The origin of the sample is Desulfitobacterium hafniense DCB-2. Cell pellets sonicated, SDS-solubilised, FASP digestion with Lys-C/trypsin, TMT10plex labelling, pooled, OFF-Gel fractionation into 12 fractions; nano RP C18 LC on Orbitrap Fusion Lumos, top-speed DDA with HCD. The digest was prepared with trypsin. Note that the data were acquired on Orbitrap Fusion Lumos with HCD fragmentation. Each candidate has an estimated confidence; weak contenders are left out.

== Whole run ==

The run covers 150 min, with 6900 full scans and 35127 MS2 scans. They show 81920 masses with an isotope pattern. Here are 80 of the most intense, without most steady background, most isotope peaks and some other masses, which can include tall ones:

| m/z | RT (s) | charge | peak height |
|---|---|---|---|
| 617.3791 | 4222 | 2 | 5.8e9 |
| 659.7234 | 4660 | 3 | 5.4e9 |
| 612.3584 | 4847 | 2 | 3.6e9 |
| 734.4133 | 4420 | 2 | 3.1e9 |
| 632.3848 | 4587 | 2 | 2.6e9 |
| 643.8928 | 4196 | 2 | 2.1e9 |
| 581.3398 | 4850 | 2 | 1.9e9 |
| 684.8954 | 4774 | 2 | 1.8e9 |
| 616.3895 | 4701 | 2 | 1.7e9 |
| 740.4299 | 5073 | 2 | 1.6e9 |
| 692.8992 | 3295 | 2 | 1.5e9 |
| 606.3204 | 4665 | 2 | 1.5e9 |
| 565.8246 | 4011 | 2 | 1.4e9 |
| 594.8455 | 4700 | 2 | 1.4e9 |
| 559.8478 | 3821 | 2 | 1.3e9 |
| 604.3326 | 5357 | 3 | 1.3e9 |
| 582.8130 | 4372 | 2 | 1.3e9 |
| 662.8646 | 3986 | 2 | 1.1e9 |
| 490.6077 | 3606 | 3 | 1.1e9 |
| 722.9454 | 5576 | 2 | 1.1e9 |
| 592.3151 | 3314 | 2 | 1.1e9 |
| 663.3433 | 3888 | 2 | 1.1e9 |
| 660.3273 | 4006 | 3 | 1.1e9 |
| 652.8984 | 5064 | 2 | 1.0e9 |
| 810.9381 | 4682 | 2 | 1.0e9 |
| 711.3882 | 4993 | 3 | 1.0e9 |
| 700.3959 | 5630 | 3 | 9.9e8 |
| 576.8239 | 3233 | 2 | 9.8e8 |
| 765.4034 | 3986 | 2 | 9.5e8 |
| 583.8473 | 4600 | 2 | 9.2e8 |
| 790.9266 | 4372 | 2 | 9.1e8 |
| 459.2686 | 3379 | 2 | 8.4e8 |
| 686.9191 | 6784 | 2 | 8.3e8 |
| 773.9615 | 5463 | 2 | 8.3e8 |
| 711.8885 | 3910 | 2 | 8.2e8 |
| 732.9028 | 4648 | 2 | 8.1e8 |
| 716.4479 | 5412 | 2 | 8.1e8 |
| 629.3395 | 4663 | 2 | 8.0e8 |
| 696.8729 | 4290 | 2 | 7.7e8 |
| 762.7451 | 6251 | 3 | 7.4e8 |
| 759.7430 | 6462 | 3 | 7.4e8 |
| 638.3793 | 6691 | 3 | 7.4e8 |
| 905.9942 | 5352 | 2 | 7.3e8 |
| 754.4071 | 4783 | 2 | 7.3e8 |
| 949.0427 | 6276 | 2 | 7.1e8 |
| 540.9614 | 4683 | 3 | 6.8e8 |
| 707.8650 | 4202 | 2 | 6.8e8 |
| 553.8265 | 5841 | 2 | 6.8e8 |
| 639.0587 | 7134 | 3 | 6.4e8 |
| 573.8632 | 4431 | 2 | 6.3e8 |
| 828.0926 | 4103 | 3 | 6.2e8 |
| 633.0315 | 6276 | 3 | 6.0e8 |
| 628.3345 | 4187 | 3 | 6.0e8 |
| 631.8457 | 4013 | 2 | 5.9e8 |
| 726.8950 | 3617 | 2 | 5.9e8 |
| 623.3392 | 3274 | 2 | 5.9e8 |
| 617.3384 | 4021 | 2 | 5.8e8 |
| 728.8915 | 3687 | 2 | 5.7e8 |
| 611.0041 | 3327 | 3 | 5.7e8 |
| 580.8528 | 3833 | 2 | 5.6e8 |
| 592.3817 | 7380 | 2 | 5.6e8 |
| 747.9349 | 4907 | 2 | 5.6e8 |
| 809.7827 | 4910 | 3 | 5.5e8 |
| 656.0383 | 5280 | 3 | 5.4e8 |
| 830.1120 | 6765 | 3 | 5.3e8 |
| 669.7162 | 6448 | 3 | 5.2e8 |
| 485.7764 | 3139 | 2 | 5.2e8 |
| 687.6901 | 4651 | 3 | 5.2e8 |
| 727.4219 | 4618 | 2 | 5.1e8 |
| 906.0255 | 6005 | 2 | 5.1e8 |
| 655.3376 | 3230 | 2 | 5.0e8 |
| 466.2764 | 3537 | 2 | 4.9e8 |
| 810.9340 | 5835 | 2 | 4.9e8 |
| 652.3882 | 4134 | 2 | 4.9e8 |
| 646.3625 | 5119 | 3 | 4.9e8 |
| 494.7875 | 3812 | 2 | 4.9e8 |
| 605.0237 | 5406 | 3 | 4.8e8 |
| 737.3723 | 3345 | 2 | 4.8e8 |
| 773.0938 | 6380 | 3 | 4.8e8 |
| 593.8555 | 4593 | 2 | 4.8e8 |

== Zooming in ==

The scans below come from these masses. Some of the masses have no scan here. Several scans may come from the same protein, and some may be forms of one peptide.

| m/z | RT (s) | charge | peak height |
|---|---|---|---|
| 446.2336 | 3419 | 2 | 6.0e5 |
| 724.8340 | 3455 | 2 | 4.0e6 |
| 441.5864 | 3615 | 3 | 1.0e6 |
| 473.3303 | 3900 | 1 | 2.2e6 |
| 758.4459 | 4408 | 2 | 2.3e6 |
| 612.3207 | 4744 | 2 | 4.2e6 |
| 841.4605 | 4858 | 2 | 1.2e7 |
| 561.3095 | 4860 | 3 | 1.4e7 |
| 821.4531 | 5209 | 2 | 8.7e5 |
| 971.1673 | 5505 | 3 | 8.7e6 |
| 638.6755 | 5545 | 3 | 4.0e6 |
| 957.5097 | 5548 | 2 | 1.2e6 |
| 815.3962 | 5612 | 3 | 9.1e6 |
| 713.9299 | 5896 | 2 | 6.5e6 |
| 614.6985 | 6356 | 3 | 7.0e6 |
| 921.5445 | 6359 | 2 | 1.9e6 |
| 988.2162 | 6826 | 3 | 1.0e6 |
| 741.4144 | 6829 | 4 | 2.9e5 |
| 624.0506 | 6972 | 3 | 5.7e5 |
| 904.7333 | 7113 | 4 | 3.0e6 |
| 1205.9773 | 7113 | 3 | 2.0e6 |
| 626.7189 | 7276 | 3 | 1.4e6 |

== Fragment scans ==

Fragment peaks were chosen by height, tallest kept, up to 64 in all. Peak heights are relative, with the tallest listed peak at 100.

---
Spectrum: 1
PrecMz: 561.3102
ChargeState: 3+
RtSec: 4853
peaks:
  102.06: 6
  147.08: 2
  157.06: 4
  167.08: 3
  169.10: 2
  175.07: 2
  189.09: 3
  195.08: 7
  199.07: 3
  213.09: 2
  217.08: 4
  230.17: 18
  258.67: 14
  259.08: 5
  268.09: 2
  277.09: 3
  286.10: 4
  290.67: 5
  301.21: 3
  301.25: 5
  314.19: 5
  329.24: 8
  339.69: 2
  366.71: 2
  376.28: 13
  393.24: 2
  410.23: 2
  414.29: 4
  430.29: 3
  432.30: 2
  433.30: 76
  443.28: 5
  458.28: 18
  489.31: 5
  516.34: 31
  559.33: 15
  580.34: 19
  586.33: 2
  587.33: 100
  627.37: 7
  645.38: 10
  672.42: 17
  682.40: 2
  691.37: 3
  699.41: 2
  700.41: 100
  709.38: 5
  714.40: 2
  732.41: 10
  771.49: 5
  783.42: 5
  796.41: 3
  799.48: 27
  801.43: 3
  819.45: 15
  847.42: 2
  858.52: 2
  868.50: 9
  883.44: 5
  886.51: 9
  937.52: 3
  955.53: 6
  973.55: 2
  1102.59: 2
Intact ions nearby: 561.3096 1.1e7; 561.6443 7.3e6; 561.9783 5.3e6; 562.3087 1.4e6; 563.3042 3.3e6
Annotated peaks:
376.28  y1 +K(tmt)
433.30  y2 +G
580.34  y3 +M(ox)
290.67  y3 2+
709.38  y4 +E
796.41  y5 +S
883.44  y6 +S
329.24  b1 +(tmt)-V
458.28  b2 +E
587.33  b3 +E
700.41  b4 +L
799.48  b5 +V
886.51  b6 +S
973.55  b7 +S
1102.59  b8 +E
516.34  y3-CH4SO
258.67  y3-CH4SO 2+
645.38  y4-CH4SO
691.37  y4-H2O
732.41  y5-CH4SO
819.45  y6-CH4SO
682.40  b4-H2O
868.50  b6-H2O
955.53  b7-H2O
301.25  a1
430.29  a2
559.33  a3
672.42  a4
771.49  a5
858.52  a6
147.08  internal-SS-CO
157.06  internal-SS-H2O
175.07  internal-SS
189.09  internal-SE-CO
199.07  internal-SE-H2O
217.08  internal-SE
259.08  internal-EM(ox)-H2O
277.09  internal-EM(ox)
102.06  imm(E)
230.17  tag ion
Match: (tmt)-VEELVSSEM(ox)GK(tmt), 99%
Source protein: Nucleoid-associated protein Dhaf_0051 (Dhaf_0051, B8FY15)

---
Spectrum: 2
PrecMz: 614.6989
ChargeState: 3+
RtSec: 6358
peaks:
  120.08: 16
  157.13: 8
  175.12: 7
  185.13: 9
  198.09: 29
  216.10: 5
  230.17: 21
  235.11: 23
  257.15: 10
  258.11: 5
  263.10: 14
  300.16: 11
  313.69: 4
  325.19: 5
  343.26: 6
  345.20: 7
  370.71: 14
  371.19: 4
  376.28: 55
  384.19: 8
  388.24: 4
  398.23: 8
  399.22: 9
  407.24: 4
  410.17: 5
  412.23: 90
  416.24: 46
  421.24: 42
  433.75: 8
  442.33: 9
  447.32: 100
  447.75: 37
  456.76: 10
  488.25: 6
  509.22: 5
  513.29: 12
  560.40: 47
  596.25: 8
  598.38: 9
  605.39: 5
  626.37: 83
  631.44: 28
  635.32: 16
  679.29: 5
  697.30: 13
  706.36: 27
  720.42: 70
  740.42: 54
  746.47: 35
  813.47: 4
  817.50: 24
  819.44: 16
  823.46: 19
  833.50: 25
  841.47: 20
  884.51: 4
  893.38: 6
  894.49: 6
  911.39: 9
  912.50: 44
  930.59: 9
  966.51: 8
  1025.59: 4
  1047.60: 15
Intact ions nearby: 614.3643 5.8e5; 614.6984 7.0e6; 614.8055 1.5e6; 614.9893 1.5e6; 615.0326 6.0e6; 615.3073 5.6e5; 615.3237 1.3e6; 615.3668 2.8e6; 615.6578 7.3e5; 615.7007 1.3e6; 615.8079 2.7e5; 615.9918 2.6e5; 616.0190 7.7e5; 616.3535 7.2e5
Annotated peaks:
376.28  y1 +K(tmt)
447.32  y2 +A
560.40  y3 +L
631.44  y4 +A
746.47  y5 +D
817.50  y6 +A
930.59  y7 +L
345.20  b1 +(tmt)-D
416.24  b2 +A
513.29  b3 +P
626.37  b4 +L
740.42  b5 +N
841.47  b6 +T
912.50  b7 +A
1025.59  b8 +L
823.46  b6-H2O
894.49  b7-H2O
388.24  a2
598.38  a4
813.47  a6
884.51  a7
157.13  internal-AL-CO
185.13  internal-AL
198.09  internal-NT-H2O
216.10  internal-NT
258.11  internal-ADA
300.16  internal-LAD
325.19  internal-PLN
371.19  internal-ALAD
230.17  tag ion
Match: (tmt)-DAPLNTALADALAK(tmt), 99%
Source protein: DNA topoisomerase 3 (topB, B8FZ29)

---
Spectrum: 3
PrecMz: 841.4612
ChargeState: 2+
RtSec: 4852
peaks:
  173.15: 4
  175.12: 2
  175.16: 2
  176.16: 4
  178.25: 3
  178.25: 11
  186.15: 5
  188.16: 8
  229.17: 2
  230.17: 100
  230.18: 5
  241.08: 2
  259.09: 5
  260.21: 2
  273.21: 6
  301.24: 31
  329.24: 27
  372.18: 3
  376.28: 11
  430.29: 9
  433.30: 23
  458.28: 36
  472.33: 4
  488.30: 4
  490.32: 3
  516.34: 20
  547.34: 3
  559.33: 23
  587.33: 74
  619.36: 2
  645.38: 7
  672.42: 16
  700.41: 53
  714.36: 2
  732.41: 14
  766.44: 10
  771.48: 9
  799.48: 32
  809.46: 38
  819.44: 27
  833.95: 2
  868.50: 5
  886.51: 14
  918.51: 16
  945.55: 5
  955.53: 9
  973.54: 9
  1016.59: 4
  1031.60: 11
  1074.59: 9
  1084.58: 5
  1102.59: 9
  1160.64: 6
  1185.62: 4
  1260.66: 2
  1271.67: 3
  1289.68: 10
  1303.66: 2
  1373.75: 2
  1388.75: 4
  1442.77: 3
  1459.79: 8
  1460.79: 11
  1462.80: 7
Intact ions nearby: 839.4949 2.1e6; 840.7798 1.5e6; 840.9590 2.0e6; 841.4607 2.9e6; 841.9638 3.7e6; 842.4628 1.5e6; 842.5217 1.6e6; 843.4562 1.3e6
Same neutral mass as scan 1, in a different charge state and at about the same time. Shared peaks include that scan's b3, b4, b5, b6, b7, b8, y1 and y2.
Annotated peaks:
376.28  y1 +K(tmt)
433.30  y2 +G
329.24  b1 +(tmt)-V
458.28  b2 +E
587.33  b3 +E
700.41  b4 +L
799.48  b5 +V
886.51  b6 +S
973.54  b7 +S
1102.59  b8 +E
516.34  y3-CH4SO
645.38  y4-CH4SO
732.41  y5-CH4SO
819.44  y6-CH4SO
918.51  y7-CH4SO
1031.60  y8-CH4SO
1160.64  y9-CH4SO
1289.68  y10-CH4SO
868.50  b6-H2O
955.53  b7-H2O
1084.58  b8-H2O
1185.62  b9-CH4SO
301.24  a1
430.29  a2
559.33  a3
672.42  a4
771.48  a5
945.55  a7
1074.59  a8
809.46  precursor-CH4SO 2+
241.08  internal-EE-H2O
259.09  internal-EE
372.18  internal-EEL
230.17  tag ion
Match: (tmt)-VEELVSSEM(ox)GK(tmt), 99%
Source protein: Nucleoid-associated protein Dhaf_0051 (Dhaf_0051, B8FY15)

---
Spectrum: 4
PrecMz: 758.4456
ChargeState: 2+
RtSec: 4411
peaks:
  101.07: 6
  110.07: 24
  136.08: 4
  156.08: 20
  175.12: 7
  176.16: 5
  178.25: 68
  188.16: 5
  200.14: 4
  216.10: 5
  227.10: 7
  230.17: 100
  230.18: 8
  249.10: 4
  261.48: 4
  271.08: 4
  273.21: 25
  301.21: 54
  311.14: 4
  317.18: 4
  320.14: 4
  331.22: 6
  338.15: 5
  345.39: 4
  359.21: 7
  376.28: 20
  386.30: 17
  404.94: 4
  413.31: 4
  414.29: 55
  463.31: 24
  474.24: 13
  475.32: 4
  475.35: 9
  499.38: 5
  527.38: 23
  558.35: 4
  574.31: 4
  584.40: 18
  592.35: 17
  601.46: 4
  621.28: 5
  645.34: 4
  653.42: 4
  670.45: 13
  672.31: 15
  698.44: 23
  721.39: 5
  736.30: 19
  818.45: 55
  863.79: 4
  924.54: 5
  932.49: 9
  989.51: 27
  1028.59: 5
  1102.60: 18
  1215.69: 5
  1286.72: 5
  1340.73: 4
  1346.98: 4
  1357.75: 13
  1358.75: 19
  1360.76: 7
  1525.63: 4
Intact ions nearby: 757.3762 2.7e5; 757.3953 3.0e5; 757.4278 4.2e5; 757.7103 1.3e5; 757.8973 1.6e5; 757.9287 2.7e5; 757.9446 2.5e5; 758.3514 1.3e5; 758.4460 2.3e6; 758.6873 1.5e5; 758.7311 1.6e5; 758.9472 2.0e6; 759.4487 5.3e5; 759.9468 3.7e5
Annotated peaks:
376.28  y1 +K(tmt)
463.31  y2 +S
592.35  y3 +E
721.39  y4 +E
818.45  y5 +P
932.49  y6 +N
989.51  y7 +G
1102.60  y8 +I
1215.69  y9 +I
301.21  b1 +(tmt)-A
414.29  b2 +I
527.38  b3 +I
584.40  b4 +G
698.44  b5 +N
924.54  b7 +PE
273.21  a1
386.30  a2
499.38  a3
670.45  a5
227.10  internal-PE
230.17  tag ion
Match: (tmt)-AIIGNPEESK(tmt), 99%
Source protein: Diaminopimelate decarboxylase (lysA, B8G0D4)

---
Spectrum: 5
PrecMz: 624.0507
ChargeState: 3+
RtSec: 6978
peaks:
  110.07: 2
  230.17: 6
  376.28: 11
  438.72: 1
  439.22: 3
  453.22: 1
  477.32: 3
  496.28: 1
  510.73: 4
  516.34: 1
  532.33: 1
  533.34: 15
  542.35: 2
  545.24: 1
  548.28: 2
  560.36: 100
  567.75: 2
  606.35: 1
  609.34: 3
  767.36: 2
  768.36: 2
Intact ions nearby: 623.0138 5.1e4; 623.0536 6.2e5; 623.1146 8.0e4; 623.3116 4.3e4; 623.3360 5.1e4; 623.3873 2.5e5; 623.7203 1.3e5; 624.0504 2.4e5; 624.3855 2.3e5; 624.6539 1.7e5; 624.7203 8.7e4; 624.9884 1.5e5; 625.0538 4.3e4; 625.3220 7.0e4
Annotated peaks:
376.28  y1 +K(tmt)
230.17  tag ion
Match: (tmt)-APLISEEALEVLK(tmt), 60%; else none of these, 40%
Source protein: PAS modulated sigma54 specific transcriptional regulator, Fis family (Dhaf_2509, B8FUC3), if the peptide is right

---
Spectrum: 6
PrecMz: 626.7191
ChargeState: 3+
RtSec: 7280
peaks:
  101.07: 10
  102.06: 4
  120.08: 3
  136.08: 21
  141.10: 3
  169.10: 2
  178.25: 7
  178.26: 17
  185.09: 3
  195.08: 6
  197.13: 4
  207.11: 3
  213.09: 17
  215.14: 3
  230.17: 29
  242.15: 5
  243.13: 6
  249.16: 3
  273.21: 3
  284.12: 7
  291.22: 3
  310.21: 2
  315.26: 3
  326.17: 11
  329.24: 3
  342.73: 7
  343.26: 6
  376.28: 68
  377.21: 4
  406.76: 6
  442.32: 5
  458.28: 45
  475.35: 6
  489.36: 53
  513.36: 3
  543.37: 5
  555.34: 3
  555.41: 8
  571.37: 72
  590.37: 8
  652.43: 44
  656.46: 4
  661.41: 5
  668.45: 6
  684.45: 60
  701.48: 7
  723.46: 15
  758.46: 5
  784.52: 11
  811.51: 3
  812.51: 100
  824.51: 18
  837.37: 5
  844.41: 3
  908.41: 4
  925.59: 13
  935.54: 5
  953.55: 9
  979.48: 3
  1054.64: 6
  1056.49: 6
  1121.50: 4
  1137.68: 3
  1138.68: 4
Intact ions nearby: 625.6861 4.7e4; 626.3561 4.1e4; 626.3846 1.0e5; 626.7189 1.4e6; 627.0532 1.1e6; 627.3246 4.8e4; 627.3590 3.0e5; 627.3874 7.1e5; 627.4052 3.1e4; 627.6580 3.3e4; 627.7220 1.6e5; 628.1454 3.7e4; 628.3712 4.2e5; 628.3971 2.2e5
Annotated peaks:
376.28  y1 +K(tmt)
489.36  y2 +L
652.43  y3 +Y
723.46  y4 +A
824.51  y5 +T
953.55  y6 +E
343.26  b1 +(tmt)-I
458.28  b2 +D
571.37  b3 +I
684.45  b4 +L
812.51  b5 +Q
925.59  b6 +I
1054.64  b7 +E
935.54  y6-H2O
1137.68  b8-H2O
315.26  a1
543.37  a3
656.46  a4
784.52  a5
215.14  internal-IE-CO
242.15  internal-LQ
243.13  internal-IE
101.07  imm(Q)
102.06  imm(E)
136.08  imm(Y)
230.17  tag ion
1138.68  b8-H2O isotope
Match: (tmt)-IDILQIETAYLK(tmt), 99%
Source protein: Uncharacterized protein (Dhaf_3732, B8FRI8)

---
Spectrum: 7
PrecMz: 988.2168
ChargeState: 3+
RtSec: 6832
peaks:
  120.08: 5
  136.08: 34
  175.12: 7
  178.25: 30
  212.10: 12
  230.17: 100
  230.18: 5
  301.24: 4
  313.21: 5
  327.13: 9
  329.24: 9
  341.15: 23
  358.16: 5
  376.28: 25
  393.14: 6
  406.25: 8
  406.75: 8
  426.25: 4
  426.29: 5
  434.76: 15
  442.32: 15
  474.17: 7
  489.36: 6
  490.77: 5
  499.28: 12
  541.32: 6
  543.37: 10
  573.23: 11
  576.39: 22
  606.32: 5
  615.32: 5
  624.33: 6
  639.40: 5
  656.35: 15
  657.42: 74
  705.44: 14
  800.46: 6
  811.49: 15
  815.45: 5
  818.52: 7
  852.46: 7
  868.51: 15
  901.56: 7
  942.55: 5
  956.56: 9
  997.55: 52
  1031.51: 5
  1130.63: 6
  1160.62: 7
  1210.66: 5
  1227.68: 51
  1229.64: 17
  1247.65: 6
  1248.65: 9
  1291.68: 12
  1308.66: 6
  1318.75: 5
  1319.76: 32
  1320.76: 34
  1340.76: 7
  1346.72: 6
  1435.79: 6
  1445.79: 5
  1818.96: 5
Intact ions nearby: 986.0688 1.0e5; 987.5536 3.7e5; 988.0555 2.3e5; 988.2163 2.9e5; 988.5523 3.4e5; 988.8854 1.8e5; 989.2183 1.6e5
Annotated peaks:
376.28  y1 +K(tmt)
489.36  y2 +L
576.39  y3 +S
705.44  y4 +E
818.52  y5 +I
1291.68  y9
329.24  b1 +(tmt)-V
442.32  b2 +I
543.37  b3 +T
657.42  b4 +N
811.49  b6 +PG
868.51  b7 +G
997.55  b8 +E
1160.62  b9 +Y
1247.65  b10 +S
1346.72  b11 +V
1445.79  b12 +V
901.56  y6-CH4SO
1130.63  y8-CH4SO
1227.68  y9-CH4SO
1340.76  y10-CH4SO
639.40  b4-H2O
1229.64  b10-H2O
301.24  a1
212.10  internal-NP
327.13  internal-PND
341.15  internal-PGGE
474.17  internal-PNDM(ox)
136.08  imm(Y)
230.17  tag ion
1248.65  b10 isotope
Match: (tmt)-VITNPGGEYSVVLIPNDM(ox)IESLK(tmt), 99%
Source protein: AbrB family transcriptional regulator (Dhaf_3590, B8FQS0)

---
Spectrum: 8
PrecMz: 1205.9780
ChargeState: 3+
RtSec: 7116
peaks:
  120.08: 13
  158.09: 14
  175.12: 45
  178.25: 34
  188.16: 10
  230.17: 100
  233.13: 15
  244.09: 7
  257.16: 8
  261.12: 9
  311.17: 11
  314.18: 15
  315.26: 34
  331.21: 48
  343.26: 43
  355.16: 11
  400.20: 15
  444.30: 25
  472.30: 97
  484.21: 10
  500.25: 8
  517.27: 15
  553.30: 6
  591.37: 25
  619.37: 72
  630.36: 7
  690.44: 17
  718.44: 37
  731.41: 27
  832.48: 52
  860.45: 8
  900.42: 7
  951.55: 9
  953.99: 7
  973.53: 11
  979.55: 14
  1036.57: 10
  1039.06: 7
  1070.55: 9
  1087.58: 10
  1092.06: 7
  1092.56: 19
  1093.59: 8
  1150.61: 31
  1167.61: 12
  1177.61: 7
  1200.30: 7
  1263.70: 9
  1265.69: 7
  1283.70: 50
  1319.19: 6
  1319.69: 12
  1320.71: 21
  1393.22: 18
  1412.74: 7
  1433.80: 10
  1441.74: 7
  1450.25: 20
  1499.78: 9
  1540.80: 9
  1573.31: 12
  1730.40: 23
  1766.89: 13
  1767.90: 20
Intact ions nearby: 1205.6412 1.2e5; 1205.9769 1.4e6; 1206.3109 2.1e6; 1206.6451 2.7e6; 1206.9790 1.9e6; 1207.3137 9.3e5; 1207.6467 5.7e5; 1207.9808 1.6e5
Annotated peaks:
175.12  y1 +R
331.21  y3 +GV
517.27  y5 +GE
630.36  y6 +I
731.41  y7 +T
860.45  y8 +E
973.53  y9 +L
1087.58  y10 +N
1283.70  y12 +PV
1412.74  y13 +E
1540.80  y14 +Q
1766.89  y16 +PE
1092.06  y19 2+ +PYR
1319.19  y25 2+
343.26  b1 +(tmt)-L
472.30  b2 +E
619.37  b3 +F
718.44  b4 +V
832.48  b5 +N
979.55  b6 +F
1036.57  b7 +G
1093.59  b8 +G
1150.61  b9 +G
1263.70  b10 +I
1320.71  b11 +G
1433.80  b12 +I
158.09  y1-NH3
257.16  y2-NH3
314.18  y3-NH3
500.25  y5-NH3
1070.55  y10-NH3
1265.69  y12-H2O
315.26  a1
444.30  a2
591.37  a3
690.44  a4
951.55  a6
1200.30  precursor-NH3 3+
233.13  internal-PY-CO
244.09  internal-GEG
261.12  internal-PY
311.17  internal-PVN
355.16  internal-PEQ
484.21  internal-PEQE
553.30  internal-PVNLE
120.08  imm(F)
230.17  tag ion
1319.69  y25 2+ isotope
1767.90  y16 isotope
Match: (tmt)-LEFVNFGGGIGIPYRPEQEPVNLETIGEGVR, 99%
Source protein: Diaminopimelate decarboxylase (lysA, B8G0D4)

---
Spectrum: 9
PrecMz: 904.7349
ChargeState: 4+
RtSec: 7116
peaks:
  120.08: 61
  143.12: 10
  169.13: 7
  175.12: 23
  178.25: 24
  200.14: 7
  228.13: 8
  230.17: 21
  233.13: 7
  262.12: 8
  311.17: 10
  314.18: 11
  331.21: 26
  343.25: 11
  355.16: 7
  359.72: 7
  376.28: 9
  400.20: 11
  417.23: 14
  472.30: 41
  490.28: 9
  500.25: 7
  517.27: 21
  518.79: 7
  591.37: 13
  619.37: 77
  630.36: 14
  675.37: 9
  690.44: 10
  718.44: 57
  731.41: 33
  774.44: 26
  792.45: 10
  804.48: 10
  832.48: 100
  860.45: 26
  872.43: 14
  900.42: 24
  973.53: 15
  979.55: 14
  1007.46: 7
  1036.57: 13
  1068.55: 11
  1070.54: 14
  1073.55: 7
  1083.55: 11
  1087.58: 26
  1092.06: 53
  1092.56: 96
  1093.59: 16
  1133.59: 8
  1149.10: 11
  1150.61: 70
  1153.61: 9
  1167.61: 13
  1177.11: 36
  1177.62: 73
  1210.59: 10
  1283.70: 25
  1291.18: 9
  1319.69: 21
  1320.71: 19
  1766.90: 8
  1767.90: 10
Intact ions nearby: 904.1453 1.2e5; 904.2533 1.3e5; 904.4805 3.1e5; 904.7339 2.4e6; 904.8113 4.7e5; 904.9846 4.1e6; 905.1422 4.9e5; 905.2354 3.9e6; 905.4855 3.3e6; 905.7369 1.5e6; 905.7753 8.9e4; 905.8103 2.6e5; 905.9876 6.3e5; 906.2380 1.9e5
Same neutral mass as scan 8, in a different charge state and at about the same time. Shared peaks include that scan's y6, y7, y8, y9, y10, y12, y16 and y19 2+.
Annotated peaks:
175.12  y1 +R
331.21  y3 +GV
517.27  y5 +GE
630.36  y6 +I
731.41  y7 +T
860.45  y8 +E
973.53  y9 +L
1087.58  y10 +N
1283.70  y12 +PV
1766.90  y16
1092.06  y19 2+ +PYR
1177.11  y21 2+ +GI
343.25  b1 +(tmt)-L
472.30  b2 +E
619.37  b3 +F
718.44  b4 +V
832.48  b5 +N
979.55  b6 +F
1036.57  b7 +G
1093.59  b8 +G
1150.61  b9 +G
1320.71  b11 +IG
314.18  y3-NH3
500.25  y5-NH3
1070.54  y10-NH3
1083.55  y19-NH3 2+
1133.59  b9-NH3
591.37  a3
690.44  a4
804.48  a5
200.14  internal-NL-CO
228.13  internal-NL
262.12  internal-NF
311.17  internal-PVN
355.16  internal-PEQ
417.23  internal-PYR
120.08  imm(F)
230.17  tag ion
1092.56  y19 2+ isotope
1177.62  y21 2+ isotope
1767.90  y16 isotope
Match: (tmt)-LEFVNFGGGIGIPYRPEQEPVNLETIGEGVR, 99%
Source protein: Diaminopimelate decarboxylase (lysA, B8G0D4)

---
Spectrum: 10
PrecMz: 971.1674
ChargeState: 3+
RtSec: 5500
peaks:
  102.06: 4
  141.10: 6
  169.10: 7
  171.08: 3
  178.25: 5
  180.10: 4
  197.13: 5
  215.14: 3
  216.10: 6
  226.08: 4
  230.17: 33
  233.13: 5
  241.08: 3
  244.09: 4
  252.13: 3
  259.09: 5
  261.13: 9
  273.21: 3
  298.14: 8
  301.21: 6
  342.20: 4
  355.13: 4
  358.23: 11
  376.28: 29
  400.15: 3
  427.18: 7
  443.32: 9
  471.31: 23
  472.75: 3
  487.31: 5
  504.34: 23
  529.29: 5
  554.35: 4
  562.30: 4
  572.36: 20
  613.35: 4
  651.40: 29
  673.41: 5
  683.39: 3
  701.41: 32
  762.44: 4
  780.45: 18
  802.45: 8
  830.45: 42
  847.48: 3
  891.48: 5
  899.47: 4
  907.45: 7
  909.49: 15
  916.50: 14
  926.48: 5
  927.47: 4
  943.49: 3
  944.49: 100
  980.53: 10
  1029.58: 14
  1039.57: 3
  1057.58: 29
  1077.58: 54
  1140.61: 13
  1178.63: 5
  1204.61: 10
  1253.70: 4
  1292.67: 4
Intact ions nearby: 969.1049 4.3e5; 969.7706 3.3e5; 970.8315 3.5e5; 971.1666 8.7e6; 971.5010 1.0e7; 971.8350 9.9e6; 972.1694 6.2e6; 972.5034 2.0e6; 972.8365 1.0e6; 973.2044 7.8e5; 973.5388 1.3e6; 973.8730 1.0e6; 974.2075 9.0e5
Annotated peaks:
376.28  y1 +K(tmt)
504.34  y2 +Q
651.40  y3 +F
780.45  y4 +E
909.49  y5 +E
980.53  y6 +A
1077.58  y7 +P
1178.63  y8 +T
1292.67  y9 +N
301.21  b1 +(tmt)-A
358.23  b2 +G
471.31  b3 +I
572.36  b4 +T
701.41  b5 +E
830.45  b6 +E
944.49  b7 +N
1057.58  b8 +I
1204.61  b9 +M(ox)
487.31  y2-NH3
762.44  y4-H2O
891.48  y5-H2O
554.35  b4-H2O
683.39  b5-H2O
926.48  b7-H2O
927.47  b7-NH3
1039.57  b8-H2O
1140.61  b9-CH4SO
1253.70  b10-CH4SO
273.21  a1
443.32  a3
673.41  a5
802.45  a6
916.50  a7
1029.58  a8
141.10  internal-PA-CO
169.10  internal-PA
197.13  internal-IT-H2O
215.14  internal-IT
216.10  internal-NT
226.08  internal-EN-H2O
233.13  internal-IM(ox)-CO
241.08  internal-EE-H2O
244.09  internal-EN
259.09  internal-EE
261.13  internal-IM(ox)
298.14  internal-PAE
427.18  internal-PAEE
102.06  imm(E)
230.17  tag ion
Match: (tmt)-AGITEENIM(ox)LTSNNTPAEEFQK(tmt), 99%
Source protein: Diaminopimelate decarboxylase (lysA, B8G0D4)

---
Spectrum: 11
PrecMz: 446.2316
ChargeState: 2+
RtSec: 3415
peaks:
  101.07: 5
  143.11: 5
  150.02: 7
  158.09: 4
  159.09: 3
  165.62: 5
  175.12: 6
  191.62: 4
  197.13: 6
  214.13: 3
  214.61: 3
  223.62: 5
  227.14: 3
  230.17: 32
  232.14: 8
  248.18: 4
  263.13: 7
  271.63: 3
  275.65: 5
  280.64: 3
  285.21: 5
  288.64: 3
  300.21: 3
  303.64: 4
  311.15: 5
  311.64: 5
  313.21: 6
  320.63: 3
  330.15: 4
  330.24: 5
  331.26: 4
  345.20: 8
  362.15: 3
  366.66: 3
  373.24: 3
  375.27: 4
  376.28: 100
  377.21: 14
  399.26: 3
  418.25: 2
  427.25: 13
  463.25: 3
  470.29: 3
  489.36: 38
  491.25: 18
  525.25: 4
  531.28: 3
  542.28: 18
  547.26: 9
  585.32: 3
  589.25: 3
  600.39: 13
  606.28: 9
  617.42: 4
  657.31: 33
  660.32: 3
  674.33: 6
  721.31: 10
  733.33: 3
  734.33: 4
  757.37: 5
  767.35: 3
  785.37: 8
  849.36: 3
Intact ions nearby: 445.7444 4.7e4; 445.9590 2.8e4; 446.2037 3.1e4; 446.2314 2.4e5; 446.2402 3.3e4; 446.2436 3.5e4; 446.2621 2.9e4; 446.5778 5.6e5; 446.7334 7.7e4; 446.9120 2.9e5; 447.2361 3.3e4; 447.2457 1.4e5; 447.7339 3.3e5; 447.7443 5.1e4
Annotated peaks: none made
Match: no reliable match

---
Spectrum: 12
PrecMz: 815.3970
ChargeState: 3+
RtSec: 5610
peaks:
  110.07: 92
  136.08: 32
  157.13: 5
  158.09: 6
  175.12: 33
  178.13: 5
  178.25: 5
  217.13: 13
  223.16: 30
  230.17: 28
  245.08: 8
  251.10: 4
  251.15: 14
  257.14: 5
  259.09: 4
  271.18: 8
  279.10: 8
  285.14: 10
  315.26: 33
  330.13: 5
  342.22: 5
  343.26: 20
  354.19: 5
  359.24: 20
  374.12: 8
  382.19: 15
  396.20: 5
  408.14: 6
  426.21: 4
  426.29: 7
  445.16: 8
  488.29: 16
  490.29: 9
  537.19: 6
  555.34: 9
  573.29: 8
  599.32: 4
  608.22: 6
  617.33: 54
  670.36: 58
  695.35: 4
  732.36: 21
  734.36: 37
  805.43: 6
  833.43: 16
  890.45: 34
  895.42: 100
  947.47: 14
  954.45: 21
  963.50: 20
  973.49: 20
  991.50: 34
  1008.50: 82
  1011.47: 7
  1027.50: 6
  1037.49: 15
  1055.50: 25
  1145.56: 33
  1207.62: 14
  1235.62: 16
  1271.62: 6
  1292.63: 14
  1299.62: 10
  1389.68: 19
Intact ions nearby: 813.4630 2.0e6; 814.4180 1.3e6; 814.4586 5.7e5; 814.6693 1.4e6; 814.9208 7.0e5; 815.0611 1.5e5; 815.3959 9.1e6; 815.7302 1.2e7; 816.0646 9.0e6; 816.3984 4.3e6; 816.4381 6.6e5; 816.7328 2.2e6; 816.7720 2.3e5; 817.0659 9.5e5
Annotated peaks:
175.12  y1 +R
359.24  y3 +AI
488.29  y4 +E
617.33  y5 +E
732.36  y6 +D
895.42  y7 +Y
1008.50  y8 +I
1145.56  y9 +H
573.29  y9 2+
1292.63  y10 +F
1389.68  y11 +P
695.35  y11 2+
343.26  b1 +(tmt)-I
490.29  b2 +M(ox)
734.36  b4 +ED
954.45  b6 +YG
1055.50  b7 +T
1299.62  b9 +PF
158.09  y1-NH3
271.18  y2-NH3
342.22  y3-NH3
599.32  y5-H2O
426.29  b2-CH4SO
555.34  b3-CH4SO
670.36  b4-CH4SO
833.43  b5-CH4SO
890.45  b6-CH4SO
991.50  b7-CH4SO
1037.49  b7-H2O
1235.62  b9-CH4SO
315.26  a1
1027.50  a7
1271.62  a9
223.16  internal-HI-CO
245.08  internal-ED
251.10  internal-DY-CO
251.15  internal-HI
257.14  internal-FH-CO
259.09  internal-EE
279.10  internal-DY
285.14  internal-FH
330.13  internal-EEA
374.12  internal-DEE
382.19  internal-PFH
408.14  internal-EDY
445.16  internal-DEEA
537.19  internal-YDEE
110.07  imm(H)
136.08  imm(Y)
230.17  tag ion
Match: (tmt)-IM(ox)EDYGTPFHIYDEEAIR, 99%
Source protein: Diaminopimelate decarboxylase (lysA, B8G0D4)

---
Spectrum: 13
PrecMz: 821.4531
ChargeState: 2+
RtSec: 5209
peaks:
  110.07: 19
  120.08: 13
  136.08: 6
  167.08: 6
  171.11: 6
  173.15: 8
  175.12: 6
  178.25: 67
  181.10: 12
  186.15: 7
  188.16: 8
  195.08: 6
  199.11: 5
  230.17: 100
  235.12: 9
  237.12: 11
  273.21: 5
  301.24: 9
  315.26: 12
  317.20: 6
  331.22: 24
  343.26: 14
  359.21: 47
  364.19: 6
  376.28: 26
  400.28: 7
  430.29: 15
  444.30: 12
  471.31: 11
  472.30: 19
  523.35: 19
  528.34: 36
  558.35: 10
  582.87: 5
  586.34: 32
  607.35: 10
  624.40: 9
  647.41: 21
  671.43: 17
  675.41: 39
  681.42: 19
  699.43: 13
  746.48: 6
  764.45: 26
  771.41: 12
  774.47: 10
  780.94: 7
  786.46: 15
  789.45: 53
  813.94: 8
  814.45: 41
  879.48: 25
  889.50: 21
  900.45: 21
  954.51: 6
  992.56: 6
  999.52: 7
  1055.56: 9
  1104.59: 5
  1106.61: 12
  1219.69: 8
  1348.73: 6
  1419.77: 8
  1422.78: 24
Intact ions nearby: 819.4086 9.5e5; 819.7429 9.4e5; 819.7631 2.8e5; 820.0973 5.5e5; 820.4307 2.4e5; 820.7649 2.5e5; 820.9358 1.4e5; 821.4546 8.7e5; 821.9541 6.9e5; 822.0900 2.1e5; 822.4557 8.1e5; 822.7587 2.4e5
Annotated peaks:
376.28  y1 +K(tmt)
523.35  y2 +F
624.40  y3 +T
681.42  y4 +G
359.21  b1 +(tmt)-E
472.30  b2 +L
586.34  b3 +N
699.43  b4 +I
814.45  b5 +D
764.45  y5-CH4SO
879.48  y6-CH4SO
992.56  y7-CH4SO
1106.61  y8-CH4SO
1219.69  y9-CH4SO
954.51  b7-CH4SO
1055.56  b8-CH4SO
331.22  a1
444.30  a2
558.35  a3
671.43  a4
786.46  a5
789.45  precursor-CH4SO 2+
120.08  imm(F)
230.17  tag ion
Match: (tmt)-ELNIDM(ox)GTFK(tmt), 99%
Source protein: PAS modulated sigma54 specific transcriptional regulator, Fis family (Dhaf_2509, B8FUC3)
Likely also present: (tmt)-SLPEDEVVSTAPEGTIAC(cam)K(tmt), 3+, precursor 821.10. Ions: b2 430.29, y3 607.35, b5 771.41, b6 900.45, b7 999.52, y8 1104.59

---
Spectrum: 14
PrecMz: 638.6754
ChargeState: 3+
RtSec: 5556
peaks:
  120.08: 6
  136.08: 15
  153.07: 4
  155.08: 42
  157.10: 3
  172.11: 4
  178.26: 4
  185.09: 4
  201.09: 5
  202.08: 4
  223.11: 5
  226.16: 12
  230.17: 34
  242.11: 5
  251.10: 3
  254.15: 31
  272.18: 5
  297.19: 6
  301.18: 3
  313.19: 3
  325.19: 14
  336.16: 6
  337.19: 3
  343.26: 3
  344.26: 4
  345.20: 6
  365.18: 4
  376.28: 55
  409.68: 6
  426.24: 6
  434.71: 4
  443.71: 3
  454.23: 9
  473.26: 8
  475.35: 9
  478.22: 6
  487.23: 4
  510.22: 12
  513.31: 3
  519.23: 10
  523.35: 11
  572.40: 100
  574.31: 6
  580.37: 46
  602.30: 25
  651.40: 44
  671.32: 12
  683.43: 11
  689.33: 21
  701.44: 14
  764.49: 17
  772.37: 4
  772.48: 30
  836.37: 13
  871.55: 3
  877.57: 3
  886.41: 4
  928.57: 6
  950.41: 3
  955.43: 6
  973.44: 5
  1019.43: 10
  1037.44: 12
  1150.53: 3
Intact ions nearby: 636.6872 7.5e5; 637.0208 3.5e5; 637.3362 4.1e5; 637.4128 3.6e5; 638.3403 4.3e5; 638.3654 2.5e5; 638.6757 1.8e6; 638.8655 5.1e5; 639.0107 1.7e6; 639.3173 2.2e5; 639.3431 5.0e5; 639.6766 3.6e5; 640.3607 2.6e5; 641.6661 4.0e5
Annotated peaks:
376.28  y1 +K(tmt)
523.35  y2 +F
580.37  y3 +G
651.40  y4 +A
764.49  y5 +L
877.57  y6 +L
345.20  b1 +(tmt)-D
473.26  b2 +Q
602.30  b3 +E
689.33  b4 +S
836.37  b5 +M(ox)
950.41  b6 +N
1037.44  b7 +S
1150.53  b8 +L
671.32  b4-H2O
772.37  b5-CH4SO
886.41  b6-CH4SO
973.44  b7-CH4SO
1019.43  b7-H2O
574.31  a3
120.08  imm(F)
230.17  tag ion
Match: (tmt)-DQESM(ox)NSLLAGFK(tmt), 99%
Source protein: Aminotransferase (Dhaf_1309, B8G247)

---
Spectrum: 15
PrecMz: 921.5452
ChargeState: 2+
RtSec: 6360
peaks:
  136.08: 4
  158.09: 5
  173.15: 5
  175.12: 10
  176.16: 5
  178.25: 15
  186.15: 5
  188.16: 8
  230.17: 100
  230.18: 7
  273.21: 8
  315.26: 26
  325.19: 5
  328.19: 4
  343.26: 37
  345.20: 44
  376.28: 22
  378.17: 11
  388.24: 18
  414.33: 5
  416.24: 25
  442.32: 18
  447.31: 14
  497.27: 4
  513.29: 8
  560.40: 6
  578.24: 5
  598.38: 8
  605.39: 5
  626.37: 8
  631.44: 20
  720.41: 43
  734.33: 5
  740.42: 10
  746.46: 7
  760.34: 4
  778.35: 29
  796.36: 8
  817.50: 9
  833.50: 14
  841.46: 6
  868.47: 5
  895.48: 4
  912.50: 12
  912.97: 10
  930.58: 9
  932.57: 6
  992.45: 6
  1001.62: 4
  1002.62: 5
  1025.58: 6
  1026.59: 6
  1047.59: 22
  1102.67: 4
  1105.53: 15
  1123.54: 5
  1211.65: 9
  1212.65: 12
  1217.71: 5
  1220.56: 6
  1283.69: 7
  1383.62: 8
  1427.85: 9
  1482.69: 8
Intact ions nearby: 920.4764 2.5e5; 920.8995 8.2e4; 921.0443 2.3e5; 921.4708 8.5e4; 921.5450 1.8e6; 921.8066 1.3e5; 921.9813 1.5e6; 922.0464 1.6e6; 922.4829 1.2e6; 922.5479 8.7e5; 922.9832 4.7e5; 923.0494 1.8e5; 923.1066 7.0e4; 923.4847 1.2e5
Same neutral mass as scan 2, at another charge and at about the same time. The peaks in common include that scan's b8, y1, y2, y3, y4, y5, y6 and y7.
Annotated peaks:
376.28  y1 +K(tmt)
447.31  y2 +A
560.40  y3 +L
631.44  y4 +A
746.46  y5 +D
817.50  y6 +A
930.58  y7 +L
1001.62  y8 +A
1102.67  y9 +T
345.20  b1 +(tmt)-D
416.24  b2 +A
513.29  b3 +P
626.37  b4 +L
740.42  b5 +N
841.46  b6 +T
912.50  b7 +A
1025.58  b8 +L
1211.65  b10 +AD
388.24  a2
598.38  a4
325.19  internal-PLN
497.27  internal-PLNTA
230.17  tag ion
1002.62  y8 isotope
1026.59  b8 isotope
1212.65  b10 isotope
Match: (tmt)-DAPLNTALADALAK(tmt), 99%
Source protein: DNA topoisomerase 3 (topB, B8FZ29)

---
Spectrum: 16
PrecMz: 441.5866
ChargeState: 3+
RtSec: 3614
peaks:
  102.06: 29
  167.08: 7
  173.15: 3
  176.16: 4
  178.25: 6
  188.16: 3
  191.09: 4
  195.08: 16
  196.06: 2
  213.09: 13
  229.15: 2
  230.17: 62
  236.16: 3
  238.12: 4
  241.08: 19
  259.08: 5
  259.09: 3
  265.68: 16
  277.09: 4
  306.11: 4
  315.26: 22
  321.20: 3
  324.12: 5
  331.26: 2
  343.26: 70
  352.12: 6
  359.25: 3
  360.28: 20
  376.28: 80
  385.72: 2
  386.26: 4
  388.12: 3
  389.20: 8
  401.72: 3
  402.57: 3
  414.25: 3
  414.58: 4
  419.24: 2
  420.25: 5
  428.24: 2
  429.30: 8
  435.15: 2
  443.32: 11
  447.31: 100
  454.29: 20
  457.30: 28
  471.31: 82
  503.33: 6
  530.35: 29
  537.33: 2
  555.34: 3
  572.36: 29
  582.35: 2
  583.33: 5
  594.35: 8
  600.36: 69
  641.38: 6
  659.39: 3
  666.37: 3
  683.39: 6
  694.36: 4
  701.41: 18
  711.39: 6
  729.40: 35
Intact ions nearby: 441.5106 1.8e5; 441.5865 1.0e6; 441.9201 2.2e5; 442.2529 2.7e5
Annotated peaks:
376.28  y1 +K(tmt)
447.31  y2 +A
594.35  y3 +M(ox)
343.26  b1 +(tmt)-L
471.31  b2 +Q
600.36  b3 +E
729.40  b4 +E
359.25  y1-NH3
429.30  y2-H2O
530.35  y3-CH4SO
659.39  y4-CH4SO
454.29  b2-NH3
582.35  b3-H2O
583.33  b3-NH3
711.39  b4-H2O
315.26  a1
443.32  a2
572.36  a3
701.41  a4
420.25  precursor-CH4SO 3+
241.08  internal-EE-H2O
259.08  internal-EM(ox)-H2O
259.09  internal-EE
277.09  internal-EM(ox)
102.06  imm(E)
230.17  tag ion
Match: (tmt)-LQEEM(ox)AK(tmt), 99%
Source protein: Nucleoid-associated protein Dhaf_0051 (Dhaf_0051, B8FY15)

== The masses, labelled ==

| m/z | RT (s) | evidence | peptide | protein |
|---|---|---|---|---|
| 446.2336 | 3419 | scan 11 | unknown | - |
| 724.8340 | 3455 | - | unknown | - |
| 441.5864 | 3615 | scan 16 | (tmt)-LQEEM(ox)AK(tmt) | Nucleoid-associated protein Dhaf_0051 (B8FY15) |
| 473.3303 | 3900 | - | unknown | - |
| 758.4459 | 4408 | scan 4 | (tmt)-AIIGNPEESK(tmt) | lysA |
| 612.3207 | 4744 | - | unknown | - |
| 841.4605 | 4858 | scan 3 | (tmt)-VEELVSSEM(ox)GK(tmt) | Nucleoid-associated protein Dhaf_0051 (B8FY15) |
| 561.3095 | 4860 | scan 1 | (tmt)-VEELVSSEM(ox)GK(tmt) | Nucleoid-associated protein Dhaf_0051 (B8FY15) |
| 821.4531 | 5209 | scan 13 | (tmt)-ELNIDM(ox)GTFK(tmt) | PAS modulated sigma54 specific transcriptional regulator, Fis family (B8FUC3) |
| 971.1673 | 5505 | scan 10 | (tmt)-AGITEENIM(ox)LTSNNTPAEEFQK(tmt) | lysA |
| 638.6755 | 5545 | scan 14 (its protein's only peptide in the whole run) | (tmt)-DQESM(ox)NSLLAGFK(tmt) | Aminotransferase (B8G247) (rests on one peptide) |
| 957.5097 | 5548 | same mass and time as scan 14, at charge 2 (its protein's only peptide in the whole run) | (tmt)-DQESM(ox)NSLLAGFK(tmt) | Aminotransferase (B8G247) (rests on one peptide) |
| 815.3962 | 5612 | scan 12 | (tmt)-IM(ox)EDYGTPFHIYDEEAIR | lysA |
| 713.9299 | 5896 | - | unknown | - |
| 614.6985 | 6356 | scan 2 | (tmt)-DAPLNTALADALAK(tmt) | topB |
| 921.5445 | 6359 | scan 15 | (tmt)-DAPLNTALADALAK(tmt) | topB |
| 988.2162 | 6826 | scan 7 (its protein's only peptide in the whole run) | (tmt)-VITNPGGEYSVVLIPNDM(ox)IESLK(tmt) | AbrB family transcriptional regulator (B8FQS0) (rests on one peptide) |
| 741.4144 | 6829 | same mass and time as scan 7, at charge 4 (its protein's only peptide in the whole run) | (tmt)-VITNPGGEYSVVLIPNDM(ox)IESLK(tmt) | AbrB family transcriptional regulator (B8FQS0) (rests on one peptide) |
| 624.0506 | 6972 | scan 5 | (tmt)-APLISEEALEVLK(tmt) (uncertain) | PAS modulated sigma54 specific transcriptional regulator, Fis family (B8FUC3), if the peptide is right |
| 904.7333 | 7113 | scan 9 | (tmt)-LEFVNFGGGIGIPYRPEQEPVNLETIGEGVR | lysA |
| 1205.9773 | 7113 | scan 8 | (tmt)-LEFVNFGGGIGIPYRPEQEPVNLETIGEGVR | lysA |
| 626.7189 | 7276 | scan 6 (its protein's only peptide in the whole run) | (tmt)-IDILQIETAYLK(tmt) | Uncharacterized protein (B8FRI8) (rests on one peptide) |

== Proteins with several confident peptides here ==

- Scans 1, 3 and 16: 2 peptides of Nucleoid-associated protein Dhaf_0051 (Dhaf_0051, B8FY15). These scans cover residues 21-27 and 89-99 of its 110 residues.
- Scans 4, 8, 9, 10 and 12: 4 peptides of Diaminopimelate decarboxylase (lysA, B8G0D4). These scans cover residues 16-33, 88-109, 152-161 and 222-252 of its 416 residues.